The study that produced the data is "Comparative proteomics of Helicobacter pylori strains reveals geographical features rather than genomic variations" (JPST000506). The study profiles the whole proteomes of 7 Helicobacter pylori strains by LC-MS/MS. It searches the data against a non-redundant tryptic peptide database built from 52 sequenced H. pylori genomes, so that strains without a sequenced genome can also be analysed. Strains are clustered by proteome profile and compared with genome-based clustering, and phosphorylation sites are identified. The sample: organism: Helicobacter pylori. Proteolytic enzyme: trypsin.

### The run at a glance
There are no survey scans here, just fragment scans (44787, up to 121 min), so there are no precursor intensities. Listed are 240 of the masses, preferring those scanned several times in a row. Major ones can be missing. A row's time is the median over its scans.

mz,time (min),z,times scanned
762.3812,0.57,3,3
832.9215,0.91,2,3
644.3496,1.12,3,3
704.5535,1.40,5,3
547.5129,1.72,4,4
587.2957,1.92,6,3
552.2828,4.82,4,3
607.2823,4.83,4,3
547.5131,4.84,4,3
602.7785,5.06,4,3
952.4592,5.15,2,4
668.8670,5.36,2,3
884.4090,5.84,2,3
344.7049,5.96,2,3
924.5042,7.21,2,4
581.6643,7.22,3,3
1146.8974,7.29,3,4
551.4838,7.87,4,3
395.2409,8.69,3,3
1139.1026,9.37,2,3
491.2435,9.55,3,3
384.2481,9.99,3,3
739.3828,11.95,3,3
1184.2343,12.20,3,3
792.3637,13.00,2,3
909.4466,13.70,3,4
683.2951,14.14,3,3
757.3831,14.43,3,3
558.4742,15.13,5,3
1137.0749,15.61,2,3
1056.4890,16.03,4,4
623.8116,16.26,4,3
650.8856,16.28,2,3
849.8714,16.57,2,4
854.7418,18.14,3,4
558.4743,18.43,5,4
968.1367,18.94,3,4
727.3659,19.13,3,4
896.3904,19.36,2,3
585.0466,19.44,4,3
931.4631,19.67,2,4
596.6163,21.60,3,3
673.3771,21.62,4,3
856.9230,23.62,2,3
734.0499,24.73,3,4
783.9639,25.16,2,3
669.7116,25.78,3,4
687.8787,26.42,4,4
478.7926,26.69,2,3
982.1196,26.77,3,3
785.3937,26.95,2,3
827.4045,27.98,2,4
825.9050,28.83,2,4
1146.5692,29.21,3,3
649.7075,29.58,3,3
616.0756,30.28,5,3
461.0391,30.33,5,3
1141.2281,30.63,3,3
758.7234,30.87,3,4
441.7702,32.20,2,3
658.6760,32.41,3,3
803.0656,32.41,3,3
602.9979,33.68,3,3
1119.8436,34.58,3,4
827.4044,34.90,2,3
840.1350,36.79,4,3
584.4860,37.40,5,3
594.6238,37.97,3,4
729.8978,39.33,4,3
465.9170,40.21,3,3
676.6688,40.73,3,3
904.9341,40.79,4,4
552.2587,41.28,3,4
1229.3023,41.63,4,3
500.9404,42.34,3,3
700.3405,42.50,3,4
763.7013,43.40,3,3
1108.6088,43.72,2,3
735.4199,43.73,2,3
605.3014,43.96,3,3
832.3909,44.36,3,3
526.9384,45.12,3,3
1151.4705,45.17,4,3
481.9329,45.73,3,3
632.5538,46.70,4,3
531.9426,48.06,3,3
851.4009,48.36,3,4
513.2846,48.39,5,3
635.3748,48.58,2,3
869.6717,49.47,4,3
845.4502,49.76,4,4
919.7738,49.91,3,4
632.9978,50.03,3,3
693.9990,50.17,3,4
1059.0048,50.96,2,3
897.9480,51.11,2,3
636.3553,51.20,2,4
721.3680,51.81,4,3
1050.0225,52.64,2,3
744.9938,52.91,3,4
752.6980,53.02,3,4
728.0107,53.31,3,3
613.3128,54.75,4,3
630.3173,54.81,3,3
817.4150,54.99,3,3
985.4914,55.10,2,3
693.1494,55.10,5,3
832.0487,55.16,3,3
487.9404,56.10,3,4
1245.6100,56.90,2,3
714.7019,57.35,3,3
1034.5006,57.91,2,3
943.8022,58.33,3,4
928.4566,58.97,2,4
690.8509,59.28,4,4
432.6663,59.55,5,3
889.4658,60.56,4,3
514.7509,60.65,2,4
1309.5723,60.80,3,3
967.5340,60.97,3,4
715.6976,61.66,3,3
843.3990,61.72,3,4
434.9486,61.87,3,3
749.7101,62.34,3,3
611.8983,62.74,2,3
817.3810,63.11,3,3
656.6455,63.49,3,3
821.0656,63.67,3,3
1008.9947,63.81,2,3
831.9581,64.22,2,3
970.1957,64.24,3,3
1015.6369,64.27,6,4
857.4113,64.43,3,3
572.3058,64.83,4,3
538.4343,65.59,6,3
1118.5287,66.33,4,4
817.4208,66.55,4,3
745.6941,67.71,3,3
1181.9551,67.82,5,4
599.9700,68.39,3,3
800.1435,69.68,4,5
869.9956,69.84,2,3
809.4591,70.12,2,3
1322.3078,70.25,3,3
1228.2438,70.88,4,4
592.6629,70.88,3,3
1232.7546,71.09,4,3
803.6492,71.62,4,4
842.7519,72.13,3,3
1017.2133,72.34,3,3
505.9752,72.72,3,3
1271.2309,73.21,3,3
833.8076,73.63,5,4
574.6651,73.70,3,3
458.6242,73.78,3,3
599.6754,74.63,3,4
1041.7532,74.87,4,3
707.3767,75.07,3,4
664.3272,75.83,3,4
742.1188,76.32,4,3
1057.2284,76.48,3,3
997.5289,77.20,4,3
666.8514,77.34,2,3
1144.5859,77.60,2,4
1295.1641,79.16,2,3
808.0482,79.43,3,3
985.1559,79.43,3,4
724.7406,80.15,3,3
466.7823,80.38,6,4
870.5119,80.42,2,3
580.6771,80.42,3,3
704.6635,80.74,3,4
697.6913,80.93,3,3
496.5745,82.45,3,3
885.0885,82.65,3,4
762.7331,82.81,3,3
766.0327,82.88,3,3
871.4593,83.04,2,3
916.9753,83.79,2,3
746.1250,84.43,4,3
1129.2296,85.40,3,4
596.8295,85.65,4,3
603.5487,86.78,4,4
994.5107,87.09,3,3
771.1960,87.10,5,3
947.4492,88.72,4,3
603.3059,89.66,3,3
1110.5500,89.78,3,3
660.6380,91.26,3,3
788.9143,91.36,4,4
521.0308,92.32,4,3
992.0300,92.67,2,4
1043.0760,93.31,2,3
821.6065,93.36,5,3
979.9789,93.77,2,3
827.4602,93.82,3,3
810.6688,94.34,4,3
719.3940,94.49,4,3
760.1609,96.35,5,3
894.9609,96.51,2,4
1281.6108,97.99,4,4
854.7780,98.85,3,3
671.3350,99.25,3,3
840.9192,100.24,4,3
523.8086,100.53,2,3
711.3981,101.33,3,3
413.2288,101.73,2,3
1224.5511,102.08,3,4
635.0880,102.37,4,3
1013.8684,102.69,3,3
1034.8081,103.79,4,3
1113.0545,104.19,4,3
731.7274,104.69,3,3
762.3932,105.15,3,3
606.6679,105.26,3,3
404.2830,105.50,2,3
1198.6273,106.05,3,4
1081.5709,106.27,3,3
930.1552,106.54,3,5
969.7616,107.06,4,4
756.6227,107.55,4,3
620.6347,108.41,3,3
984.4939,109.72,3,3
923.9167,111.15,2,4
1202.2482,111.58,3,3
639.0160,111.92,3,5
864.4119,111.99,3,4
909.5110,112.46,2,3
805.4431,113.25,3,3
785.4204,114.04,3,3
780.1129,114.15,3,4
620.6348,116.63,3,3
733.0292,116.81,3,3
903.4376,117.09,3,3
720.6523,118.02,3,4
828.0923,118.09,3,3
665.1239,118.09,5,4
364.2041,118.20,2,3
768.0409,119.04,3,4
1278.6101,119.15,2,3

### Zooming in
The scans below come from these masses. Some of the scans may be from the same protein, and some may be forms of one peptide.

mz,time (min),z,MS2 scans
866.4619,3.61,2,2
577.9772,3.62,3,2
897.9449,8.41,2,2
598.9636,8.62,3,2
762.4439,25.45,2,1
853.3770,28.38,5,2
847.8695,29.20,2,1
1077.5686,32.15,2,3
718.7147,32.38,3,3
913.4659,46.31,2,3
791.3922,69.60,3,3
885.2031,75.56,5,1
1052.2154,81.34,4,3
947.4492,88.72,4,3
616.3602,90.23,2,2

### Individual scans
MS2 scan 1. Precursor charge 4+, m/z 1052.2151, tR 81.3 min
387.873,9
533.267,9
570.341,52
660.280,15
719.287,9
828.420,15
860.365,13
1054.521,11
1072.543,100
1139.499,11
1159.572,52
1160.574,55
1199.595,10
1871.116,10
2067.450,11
First choice: FNSHTSWPIGAGHGC(+57.02)IGC(+57.02)SEPNFWDTMSPFEEPLANR, 60%; anything else, 40%
Identified fragments: y9 at 1072.54; y10 isotope at 1160.57; y10 at 1159.57; y5 at 570.34; PNFWD internal at 660.28; y7 at 828.42; b7 at 860.37; y9-H2O at 1054.52

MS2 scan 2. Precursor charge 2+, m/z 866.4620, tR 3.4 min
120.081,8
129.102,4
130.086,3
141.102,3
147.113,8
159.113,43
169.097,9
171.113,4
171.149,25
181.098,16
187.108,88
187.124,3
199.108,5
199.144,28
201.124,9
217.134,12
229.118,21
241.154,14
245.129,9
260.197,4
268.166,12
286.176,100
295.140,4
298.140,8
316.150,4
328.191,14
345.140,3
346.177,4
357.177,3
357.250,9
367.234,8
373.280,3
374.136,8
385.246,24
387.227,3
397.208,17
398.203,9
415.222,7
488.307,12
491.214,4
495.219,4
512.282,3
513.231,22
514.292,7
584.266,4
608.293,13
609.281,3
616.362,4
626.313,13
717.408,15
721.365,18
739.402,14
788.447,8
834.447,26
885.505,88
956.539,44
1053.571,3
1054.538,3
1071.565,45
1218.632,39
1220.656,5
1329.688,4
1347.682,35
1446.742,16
First choice: SVVVEFDAPATQDLIK, 99%
Identified fragments: b3 at 286.18; b2 at 187.11; y8 at 885.51; y10 at 1071.57; y9 at 956.54; a2 at 159.11; y11 at 1218.63; y12 at 1347.68; VV internal at 199.14; VV-CO internal at 171.15; b4 at 385.25; PATQD internal at 513.23; VE internal at 229.12; y13 at 1446.74; y6 at 717.41; PATQDL internal at 626.31; b3-H2O at 268.17; y4 at 488.31; b2-H2O at 169.10; VE-CO internal at 201.12; PATQ internal at 398.20; a4 at 357.25; y1 at 147.11; imm. F at 120.08; y7 at 788.45; b4-H2O at 367.23; b5 at 514.29; y1-H2O at 129.10; VEFD internal at 491.21; y5 at 616.36; y2 at 260.20; y3 at 373.28; y10-NH3 at 1054.54; y1-NH3 at 130.09; QDL internal at 357.18; TQD internal at 345.14

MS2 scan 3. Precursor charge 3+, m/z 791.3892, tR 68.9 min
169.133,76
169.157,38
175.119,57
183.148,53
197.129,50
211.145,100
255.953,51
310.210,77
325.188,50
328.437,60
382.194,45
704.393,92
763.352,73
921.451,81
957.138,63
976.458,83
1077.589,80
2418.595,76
First choice: LPVIWLHMAEC(+57.02)TGC(+57.02)SESLLR, 90%
Identified fragments: b2 at 211.15; y6 at 704.39; y8 at 921.45; b3 at 310.21; y1 at 175.12; a2 at 183.15

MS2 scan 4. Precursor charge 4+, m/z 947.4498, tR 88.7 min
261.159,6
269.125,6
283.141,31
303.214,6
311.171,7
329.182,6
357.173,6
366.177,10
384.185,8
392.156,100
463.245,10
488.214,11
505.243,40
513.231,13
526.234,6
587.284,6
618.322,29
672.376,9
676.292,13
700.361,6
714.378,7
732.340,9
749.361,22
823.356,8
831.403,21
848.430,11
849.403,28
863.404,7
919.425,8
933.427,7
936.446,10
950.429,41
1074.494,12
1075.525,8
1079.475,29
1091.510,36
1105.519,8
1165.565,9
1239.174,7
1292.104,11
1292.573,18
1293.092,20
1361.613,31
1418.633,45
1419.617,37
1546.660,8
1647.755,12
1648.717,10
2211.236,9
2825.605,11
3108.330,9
First choice: NNYILMVEGGIPQGTEYFLTQGPNAETGAEEC(+57.02)RK, 90%
Identified fragments: b3 at 392.16; y13 at 1418.63; y8 at 950.43; b4 at 505.24; b10 at 1091.51; PQG internal at 283.14; y12 at 1361.61; y9 at 1079.48; b5 at 618.32; y7 at 849.40; b6 at 749.36; b7-NH3 at 831.40; PQGTE internal at 513.23; PQGTEY internal at 676.29; y15 at 1647.76; b10-NH3 at 1074.49; b7 at 848.43; y23++ at 1292.10; b4-NH3 at 488.21; y3 at 463.25; b6-NH3 at 732.34; PQGT internal at 384.19; y8-NH3 at 933.43; y2 at 303.21; FL internal at 261.16; GPN internal at 269.13

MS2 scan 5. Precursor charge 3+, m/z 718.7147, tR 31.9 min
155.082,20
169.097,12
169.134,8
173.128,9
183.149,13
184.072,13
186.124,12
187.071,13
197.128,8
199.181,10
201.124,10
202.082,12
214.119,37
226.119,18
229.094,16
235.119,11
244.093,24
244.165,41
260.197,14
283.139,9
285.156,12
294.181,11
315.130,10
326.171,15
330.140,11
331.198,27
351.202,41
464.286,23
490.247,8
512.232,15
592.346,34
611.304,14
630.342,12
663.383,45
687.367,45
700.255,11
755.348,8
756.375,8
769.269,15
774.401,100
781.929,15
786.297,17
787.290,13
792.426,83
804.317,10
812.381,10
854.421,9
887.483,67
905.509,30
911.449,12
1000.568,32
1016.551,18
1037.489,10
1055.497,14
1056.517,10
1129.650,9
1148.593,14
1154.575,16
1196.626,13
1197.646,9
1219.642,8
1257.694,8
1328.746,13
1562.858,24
First choice: ATAPIDGEVSNVLLSGGELSPK, 90%
Identified fragments: y8 at 774.40; y9 at 887.48; y7 at 687.37; y2 at 244.17; y10 at 1000.57; y3 at 331.20; GGE internal at 244.09; b2-H2O at 155.08; b3-H2O at 226.12; b12 at 1154.58; PID internal at 326.17; PIDGE internal at 512.23; PIDGEV internal at 611.30; b11 at 1055.50; SGG-H2O internal at 184.07; y6 at 630.34; SGG internal at 202.08; b11-H2O at 1037.49; b9 at 854.42; b8 at 755.35

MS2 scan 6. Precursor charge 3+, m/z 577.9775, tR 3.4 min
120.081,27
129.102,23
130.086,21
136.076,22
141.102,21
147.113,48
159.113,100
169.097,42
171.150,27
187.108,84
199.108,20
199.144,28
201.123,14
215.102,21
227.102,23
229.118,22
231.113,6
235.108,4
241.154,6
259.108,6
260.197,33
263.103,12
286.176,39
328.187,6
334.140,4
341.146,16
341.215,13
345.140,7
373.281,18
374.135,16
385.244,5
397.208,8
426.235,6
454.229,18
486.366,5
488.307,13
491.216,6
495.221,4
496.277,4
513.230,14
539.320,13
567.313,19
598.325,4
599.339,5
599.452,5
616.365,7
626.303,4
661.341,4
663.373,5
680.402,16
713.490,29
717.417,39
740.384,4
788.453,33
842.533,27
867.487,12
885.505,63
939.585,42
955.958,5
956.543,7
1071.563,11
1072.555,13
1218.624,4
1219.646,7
Same neutral mass as scan 2, at another charge and at about the same time. Shared peaks include that scan's y3, y4, y5, y6, y7, y8, y9 and y10.
First choice: SVVVEFDAPATQDLIK, 99%
Identified fragments: a2 at 159.11; b2 at 187.11; y8 at 885.51; y1 at 147.11; b2-H2O at 169.10; y6 at 717.42; b3 at 286.18; y2 at 260.20; y7 at 788.45; VV internal at 199.14; VV-CO internal at 171.15; imm. F at 120.08; y1-H2O at 129.10; VE internal at 229.12; y1-NH3 at 130.09; y3 at 373.28; PATQD internal at 513.23; VE-CO internal at 201.12; y4 at 488.31; y8-H2O at 867.49; FD internal at 263.10; y10 at 1071.56; y5 at 616.37; y9 at 956.54; TQD internal at 345.14; VVE internal at 328.19; VEFD internal at 491.22; y5-NH3 at 599.34; b4 at 385.24; b5-H2O at 496.28; FD-CO internal at 235.11; FDA internal at 334.14
Probably mixed in: VDPENLLILK/2 at m/z 577.35, with b2 at 215.10; y4 at 486.37; y5 at 599.45; y6 at 713.49; y7 at 842.53; y8 at 939.59

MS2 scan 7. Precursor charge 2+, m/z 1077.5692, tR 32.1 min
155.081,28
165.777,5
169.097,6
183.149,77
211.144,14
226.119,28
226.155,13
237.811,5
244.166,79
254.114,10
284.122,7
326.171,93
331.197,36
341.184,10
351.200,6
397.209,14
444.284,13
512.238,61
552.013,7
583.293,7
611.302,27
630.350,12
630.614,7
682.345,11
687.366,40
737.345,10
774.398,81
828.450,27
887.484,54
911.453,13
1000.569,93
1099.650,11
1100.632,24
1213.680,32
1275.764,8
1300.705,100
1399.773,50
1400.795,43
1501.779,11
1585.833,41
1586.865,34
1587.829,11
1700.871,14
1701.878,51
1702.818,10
Same neutral mass as scan 5, at another charge and at about the same time. The peaks in common include that scan's y2, y3, y6, y7, y8, y9 and y10.
First choice: ATAPIDGEVSNVLLSGGELSPK, 99%
Identified fragments: y13 at 1300.71; y10 at 1000.57; PID internal at 326.17; y8 at 774.40; y2 at 244.17; PI-CO internal at 183.15; PIDGE internal at 512.24; y9 at 887.48; y14 at 1399.77; y16 at 1585.83; y7 at 687.37; y3 at 331.20; y12 at 1213.68; b2-H2O at 155.08; b3-H2O at 226.12; PIDGEV internal at 611.30; y17 at 1700.87; PI internal at 211.14; APID internal at 397.21; y4 at 444.28; y2-H2O at 226.16; y6 at 630.35; y11 at 1099.65; b8-H2O at 737.35; b4 at 341.18; AP internal at 169.10

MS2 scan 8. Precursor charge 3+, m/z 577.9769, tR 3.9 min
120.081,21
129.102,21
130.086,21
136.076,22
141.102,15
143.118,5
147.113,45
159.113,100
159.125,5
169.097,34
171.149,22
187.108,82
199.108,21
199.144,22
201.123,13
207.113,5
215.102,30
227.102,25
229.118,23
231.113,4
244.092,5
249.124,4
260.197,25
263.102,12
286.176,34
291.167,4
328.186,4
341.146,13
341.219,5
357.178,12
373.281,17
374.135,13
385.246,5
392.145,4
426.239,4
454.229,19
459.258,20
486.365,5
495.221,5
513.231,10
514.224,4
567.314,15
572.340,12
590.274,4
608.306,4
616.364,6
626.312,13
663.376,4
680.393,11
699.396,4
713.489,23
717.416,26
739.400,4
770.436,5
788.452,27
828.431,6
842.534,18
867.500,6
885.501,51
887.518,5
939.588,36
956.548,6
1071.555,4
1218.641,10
The same neutral mass as scan 2, in a different charge state. The peaks in common include that scan's y3, y5, y6, y7, y8, y9, y10 and y11.
First choice: SVVVEFDAPATQDLIK, 99%
Identified fragments: a2 at 159.11; b2 at 187.11; y8 at 885.50; y1 at 147.11; b3 at 286.18; b2-H2O at 169.10; y7 at 788.45; y6 at 717.42; y2 at 260.20; VE internal at 229.12; VV internal at 199.14; VV-CO internal at 171.15; y1-H2O at 129.10; y1-NH3 at 130.09; imm. F at 120.08; y3 at 373.28; VE-CO internal at 201.12; EFD-H2O internal at 374.14; PATQDL internal at 626.31; QDL internal at 357.18; FD internal at 263.10; PATQD internal at 513.23; y11 at 1218.64; y9 at 956.55; y8-H2O at 867.50; y5 at 616.36; b4 at 385.25; QD internal at 244.09; y7-H2O at 770.44; VVE internal at 328.19; EFD internal at 392.15; y6-H2O at 699.40; y10 at 1071.56

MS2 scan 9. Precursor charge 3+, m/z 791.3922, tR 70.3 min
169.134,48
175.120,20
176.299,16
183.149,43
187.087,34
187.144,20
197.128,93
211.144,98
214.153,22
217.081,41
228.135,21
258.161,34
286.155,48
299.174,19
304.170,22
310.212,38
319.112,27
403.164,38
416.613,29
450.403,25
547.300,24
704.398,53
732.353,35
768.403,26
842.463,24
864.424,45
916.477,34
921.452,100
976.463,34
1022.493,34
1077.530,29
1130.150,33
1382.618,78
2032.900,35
Same precursor as scan 3. The peaks in common include that scan's b2, b3, y1, y6 and y8.
First choice: LPVIWLHMAEC(+57.02)TGC(+57.02)SESLLR, 90%
Identified fragments: y8 at 921.45; b2 at 211.14; y12 at 1382.62; y6 at 704.40; y7 at 864.42; a2 at 183.15; b3 at 310.21; y9 at 1022.49; y1 at 175.12

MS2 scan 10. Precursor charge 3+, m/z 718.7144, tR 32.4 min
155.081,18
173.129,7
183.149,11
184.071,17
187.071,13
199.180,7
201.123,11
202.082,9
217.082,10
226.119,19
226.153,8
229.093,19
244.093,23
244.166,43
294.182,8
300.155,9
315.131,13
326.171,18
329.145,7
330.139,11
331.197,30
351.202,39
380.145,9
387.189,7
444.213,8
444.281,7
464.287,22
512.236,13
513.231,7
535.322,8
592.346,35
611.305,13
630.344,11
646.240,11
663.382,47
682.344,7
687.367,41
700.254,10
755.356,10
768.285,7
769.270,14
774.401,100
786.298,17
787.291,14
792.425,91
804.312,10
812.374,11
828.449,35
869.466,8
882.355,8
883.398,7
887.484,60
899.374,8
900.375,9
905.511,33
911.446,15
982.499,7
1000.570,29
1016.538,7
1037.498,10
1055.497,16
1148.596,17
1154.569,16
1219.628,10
Same precursor as scan 5. The peaks in common include that scan's b12, y2, y3, y6, y7, y8, y9 and y10.
First choice: ATAPIDGEVSNVLLSGGELSPK, 90%
Identified fragments: y8 at 774.40; y9 at 887.48; y2 at 244.17; y7 at 687.37; y3 at 331.20; y10 at 1000.57; GGE internal at 244.09; b3-H2O at 226.12; b2-H2O at 155.08; PID internal at 326.17; SGG-H2O internal at 184.07; b11 at 1055.50; b12 at 1154.57; PIDGEV internal at 611.31; PIDGE internal at 512.24; y6 at 630.34; b11-H2O at 1037.50; b8 at 755.36; SGG internal at 202.08; GEL internal at 300.16; y9-H2O at 869.47; y2-H2O at 226.15; y4 at 444.28; GELS internal at 387.19

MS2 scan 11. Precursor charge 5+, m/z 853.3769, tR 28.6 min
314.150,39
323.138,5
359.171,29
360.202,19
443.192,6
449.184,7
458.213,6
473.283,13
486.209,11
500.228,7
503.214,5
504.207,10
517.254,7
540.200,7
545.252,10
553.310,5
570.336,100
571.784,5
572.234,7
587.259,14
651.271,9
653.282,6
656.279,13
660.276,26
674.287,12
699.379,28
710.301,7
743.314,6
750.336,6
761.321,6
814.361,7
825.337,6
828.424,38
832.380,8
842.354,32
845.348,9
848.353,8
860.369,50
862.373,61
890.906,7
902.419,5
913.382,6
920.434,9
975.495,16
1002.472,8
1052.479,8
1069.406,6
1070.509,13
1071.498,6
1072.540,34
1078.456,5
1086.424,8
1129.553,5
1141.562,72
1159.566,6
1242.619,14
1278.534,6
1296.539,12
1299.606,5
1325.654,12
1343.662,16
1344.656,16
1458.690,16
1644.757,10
First choice: no confident match

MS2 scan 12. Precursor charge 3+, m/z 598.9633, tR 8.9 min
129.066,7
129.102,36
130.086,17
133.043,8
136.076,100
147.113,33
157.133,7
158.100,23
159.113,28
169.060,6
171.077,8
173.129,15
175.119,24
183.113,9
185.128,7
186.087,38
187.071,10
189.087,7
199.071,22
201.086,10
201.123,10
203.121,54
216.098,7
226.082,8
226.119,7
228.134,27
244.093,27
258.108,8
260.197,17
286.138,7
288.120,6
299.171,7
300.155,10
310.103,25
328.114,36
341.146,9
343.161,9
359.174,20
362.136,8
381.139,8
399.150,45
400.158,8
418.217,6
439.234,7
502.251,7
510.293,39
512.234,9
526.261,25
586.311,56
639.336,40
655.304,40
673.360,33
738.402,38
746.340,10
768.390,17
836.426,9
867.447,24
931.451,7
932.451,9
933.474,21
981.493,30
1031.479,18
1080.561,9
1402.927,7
First choice: ESEALGQVNEVESYLK, 99%
Identified fragments: imm. Y at 136.08; b4-H2O at 399.15; y5 at 639.34; y4 at 510.29; y6 at 738.40; b3-H2O at 328.11; y1-H2O at 129.10; y1 at 147.11; y8 at 981.49; y7 at 867.45; b2-H2O at 199.07; y2 at 260.20; y1-NH3 at 130.09; y9 at 1080.56; b5-H2O at 512.23; VNE internal at 343.16; LGQ internal at 299.17; a2 at 189.09; SEA internal at 288.12

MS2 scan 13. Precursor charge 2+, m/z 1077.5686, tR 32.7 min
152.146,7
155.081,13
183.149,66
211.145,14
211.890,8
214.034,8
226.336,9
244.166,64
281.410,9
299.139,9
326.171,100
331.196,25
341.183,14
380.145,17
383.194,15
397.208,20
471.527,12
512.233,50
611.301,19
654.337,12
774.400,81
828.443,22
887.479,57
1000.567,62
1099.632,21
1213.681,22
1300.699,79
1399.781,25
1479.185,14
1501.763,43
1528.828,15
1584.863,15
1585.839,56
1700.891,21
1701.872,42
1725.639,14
Same neutral mass as scan 5, at another charge. The peaks in common include that scan's y2, y3, y8, y9 and y10.
First choice: ATAPIDGEVSNVLLSGGELSPK, 99%
Identified fragments: PID internal at 326.17; y8 at 774.40; y13 at 1300.70; PI-CO internal at 183.15; y2 at 244.17; y10 at 1000.57; y9 at 887.48; y16 at 1585.84; PIDGE internal at 512.23; y14 at 1399.78; y3 at 331.20; y12 at 1213.68; y17 at 1700.89; y11 at 1099.63; APID internal at 397.21; PIDGEV internal at 611.30; y15 at 1528.83; PIDG internal at 383.19; PI internal at 211.15; b4 at 341.18; b2-H2O at 155.08

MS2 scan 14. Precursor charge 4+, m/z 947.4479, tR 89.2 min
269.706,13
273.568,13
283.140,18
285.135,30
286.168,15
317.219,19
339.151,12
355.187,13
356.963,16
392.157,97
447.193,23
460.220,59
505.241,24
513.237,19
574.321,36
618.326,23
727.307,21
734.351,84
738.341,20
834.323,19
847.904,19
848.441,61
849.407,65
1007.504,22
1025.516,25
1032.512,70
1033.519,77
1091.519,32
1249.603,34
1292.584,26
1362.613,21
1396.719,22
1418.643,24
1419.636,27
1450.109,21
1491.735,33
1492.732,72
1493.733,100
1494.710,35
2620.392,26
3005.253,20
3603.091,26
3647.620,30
Same precursor as scan 4. Shared peaks include scan 4's b3, b4, b5, b7, b10 and y13.
First choice: NNYILMVEGGIPQGTEYFLTQGPNAETGAEEC(+57.02)RK, 60%; anything else, 40%
Identified fragments: b3 at 392.16; b7 at 848.44; b10 at 1091.52; y13 isotope at 1419.64; y13 at 1418.64; b4 at 505.24; b5 at 618.33

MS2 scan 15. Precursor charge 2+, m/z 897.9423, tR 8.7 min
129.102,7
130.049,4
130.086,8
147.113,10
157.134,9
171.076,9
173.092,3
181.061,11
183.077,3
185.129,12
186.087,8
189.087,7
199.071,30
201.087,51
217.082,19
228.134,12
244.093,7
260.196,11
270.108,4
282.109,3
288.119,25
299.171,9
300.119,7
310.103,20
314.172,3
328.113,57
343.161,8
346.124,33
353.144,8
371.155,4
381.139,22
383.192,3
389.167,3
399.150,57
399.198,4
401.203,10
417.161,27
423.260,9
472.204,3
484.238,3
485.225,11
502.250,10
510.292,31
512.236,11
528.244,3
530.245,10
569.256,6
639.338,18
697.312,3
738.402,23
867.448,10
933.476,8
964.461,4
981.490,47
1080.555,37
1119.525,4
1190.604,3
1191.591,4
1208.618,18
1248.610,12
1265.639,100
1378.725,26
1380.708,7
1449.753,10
Same neutral mass as scan 12, at another charge and at about the same time. Recurring here: scan 12's y1, y2, y4, y5, y6, y7, y8 and y9.
First choice: ESEALGQVNEVESYLK, 99%
Identified fragments: y11 at 1265.64; b4-H2O at 399.15; b3-H2O at 328.11; EA internal at 201.09; y8 at 981.49; y9 at 1080.56; b3 at 346.12; y4 at 510.29; b2-H2O at 199.07; b4 at 417.16; y12 at 1378.73; SEA internal at 288.12; y6 at 738.40; b2 at 217.08; y5 at 639.34; y10 at 1208.62; AL internal at 185.13; y11-NH3 at 1248.61; QV internal at 228.13; b5-H2O at 512.24; y2 at 260.20; y13 at 1449.75; y1 at 147.11; a5 at 502.25; b5 at 530.25; y7 at 867.45; SEAL internal at 401.20; AL-CO internal at 157.13; LGQ internal at 299.17; y3 at 423.26; y1-NH3 at 130.09; VNE internal at 343.16; GQ internal at 186.09; a2 at 189.09; y1-H2O at 129.10; NE internal at 244.09; b6-H2O at 569.26; SEA-H2O internal at 270.11; y10-NH3 at 1191.59; y8-NH3 at 964.46; GQVN internal at 399.20; y10-H2O at 1190.60; NEVE internal at 472.20; b7-H2O at 697.31; a4 at 389.17; EA-CO internal at 173.09; EAL internal at 314.17; EA-H2O internal at 183.08

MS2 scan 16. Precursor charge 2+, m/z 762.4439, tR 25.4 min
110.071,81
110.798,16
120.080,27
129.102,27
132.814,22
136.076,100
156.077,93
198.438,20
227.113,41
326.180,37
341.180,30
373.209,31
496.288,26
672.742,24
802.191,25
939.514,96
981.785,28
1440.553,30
First choice: VGTTLLSATAIGIVAH, 90%
Identified fragments: y10 at 939.51; y1 at 156.08; imm. H at 110.07; y2 at 227.11; y3 at 326.18; GTTL internal at 373.21; b4-H2O at 341.18; a2 at 129.10; y5 at 496.29

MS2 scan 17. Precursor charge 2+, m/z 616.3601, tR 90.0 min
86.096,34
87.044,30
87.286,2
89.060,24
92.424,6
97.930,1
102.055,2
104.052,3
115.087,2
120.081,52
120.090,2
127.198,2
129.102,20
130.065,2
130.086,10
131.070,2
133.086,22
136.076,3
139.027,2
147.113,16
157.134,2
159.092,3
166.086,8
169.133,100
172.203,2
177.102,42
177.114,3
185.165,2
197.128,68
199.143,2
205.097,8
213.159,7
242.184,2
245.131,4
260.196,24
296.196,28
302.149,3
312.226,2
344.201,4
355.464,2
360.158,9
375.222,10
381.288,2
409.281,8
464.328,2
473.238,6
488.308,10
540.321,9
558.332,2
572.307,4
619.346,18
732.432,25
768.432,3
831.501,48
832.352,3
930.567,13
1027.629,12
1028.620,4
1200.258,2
First choice: GFPVVLMIDLK, 99%
Identified fragments: PV-CO internal at 169.13; PV internal at 197.13; imm. F at 120.08; y7 at 831.50; a2 at 177.10; imm. L/I at 86.10; PVV internal at 296.20; y6 at 732.43; y2 at 260.20; y1-H2O at 129.10; y5 at 619.35; y1 at 147.11; y8 at 930.57; y9 at 1027.63; y3 at 375.22; y4 at 488.31; y1-NH3 at 130.09; MID internal at 360.16; PVVLM internal at 540.32; PVVL internal at 409.28; b2 at 205.10; VL internal at 213.16; VLM internal at 344.20; LM internal at 245.13; b3 at 302.15; imm. M at 104.05; VVL internal at 312.23; VL-CO internal at 185.17; y2-H2O at 242.18; VV internal at 199.14

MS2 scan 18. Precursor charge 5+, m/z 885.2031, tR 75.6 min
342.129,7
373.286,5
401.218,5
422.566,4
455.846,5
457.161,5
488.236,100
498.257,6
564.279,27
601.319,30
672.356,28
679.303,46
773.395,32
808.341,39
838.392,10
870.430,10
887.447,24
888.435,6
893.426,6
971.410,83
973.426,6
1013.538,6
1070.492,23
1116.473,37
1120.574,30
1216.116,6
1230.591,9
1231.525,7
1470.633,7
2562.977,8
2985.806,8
First choice: VEMNHQVYDIETMLADSAFREHEEEQDSSLNTALPEDK picked at isotope +1, 60%; anything else, 40%
Identified fragments: y4 at 488.24; b9 at 1116.47; y7 at 773.40; y5 at 601.32; y6 at 672.36; y8 at 887.45; b7 at 838.39; y8-NH3 at 870.43; PED internal at 342.13

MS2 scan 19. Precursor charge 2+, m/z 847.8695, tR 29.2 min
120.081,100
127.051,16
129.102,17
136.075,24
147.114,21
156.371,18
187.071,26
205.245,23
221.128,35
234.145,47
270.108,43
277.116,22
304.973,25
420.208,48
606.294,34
First choice: ADTFEFTNYWADSK, 90%
Identified fragments: imm. F at 120.08; y4 at 420.21; y2 at 234.15; b3-H2O at 270.11; y5 at 606.29; b2 at 187.07; imm. Y at 136.08; FE internal at 277.12; y1 at 147.11; y1-H2O at 129.10

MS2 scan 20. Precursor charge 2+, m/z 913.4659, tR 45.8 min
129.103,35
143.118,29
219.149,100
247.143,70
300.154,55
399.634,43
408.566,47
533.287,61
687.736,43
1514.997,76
First choice: FVGEIEGVSFIDASVEK, 60%; anything else, 40%
Identified fragments: a2 at 219.15; b2 at 247.14; y5 at 533.29; GEI internal at 300.15; y1-H2O at 129.10

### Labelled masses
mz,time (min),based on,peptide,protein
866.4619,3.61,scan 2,SVVVEFDAPATQDLIK,COP-associated protein (A0A083YE21)
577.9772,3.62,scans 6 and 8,SVVVEFDAPATQDLIK,COP-associated protein (A0A083YE21)
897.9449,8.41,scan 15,ESEALGQVNEVESYLK,a variant or close relative of HP_1488
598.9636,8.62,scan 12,ESEALGQVNEVESYLK,a variant or close relative of HP_1488
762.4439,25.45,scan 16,VGTTLLSATAIGIVAH,Ni/Fe hydrogenase (A0A1Q9J9Y9)
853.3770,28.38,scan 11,not assigned,-
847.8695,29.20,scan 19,ADTFEFTNYWADSK,Type I restriction enzyme endonuclease subunit (A0A3N5CF31)
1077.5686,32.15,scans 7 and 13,ATAPIDGEVSNVLLSGGELSPK,HP_1488
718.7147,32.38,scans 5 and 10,ATAPIDGEVSNVLLSGGELSPK,HP_1488
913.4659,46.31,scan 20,FVGEIEGVSFIDASVEK (uncertain),"COP-associated protein (A0A083YE21), if the peptide is right"
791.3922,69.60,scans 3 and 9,LPVIWLHMAEC(+57.02)TGC(+57.02)SESLLR,Ni/Fe hydrogenase (A0A1Q9J9Y9)
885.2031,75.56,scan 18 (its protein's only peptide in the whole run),VEMNHQVYDIETMLADSAFREHEEEQDSSLNTALPEDK picked at isotope +1 (uncertain),"Flagellar motor protein (A0A024C633), if the peptide is right (rests on one peptide)"
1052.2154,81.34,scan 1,FNSHTSWPIGAGHGC(+57.02)IGC(+57.02)SEPNFWDTMSPFEEPLANR (uncertain),"Ni/Fe hydrogenase (A0A1Q9J9Y9), if the peptide is right"
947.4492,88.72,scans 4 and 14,NNYILMVEGGIPQGTEYFLTQGPNAETGAEEC(+57.02)RK,Ni/Fe hydrogenase (A0A1Q9J9Y9)
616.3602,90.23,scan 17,GFPVVLMIDLK,HP_1488 (or a close relative)

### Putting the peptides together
- Scans 3, 4, 9 and 16: 3 peptides of Ni/Fe hydrogenase (BIZ48_03020, A0A1Q9J9Y9). These scans cover residues 76-95, 138-171 and 358-373 of its 384 residues. Scans 1 and 14 may belong here too.
- Scans 5, 7, 10, 12, 13, 15 and 17: 3 peptides of 36 kDa antigen (HP_1488, P94851) or of its close relatives.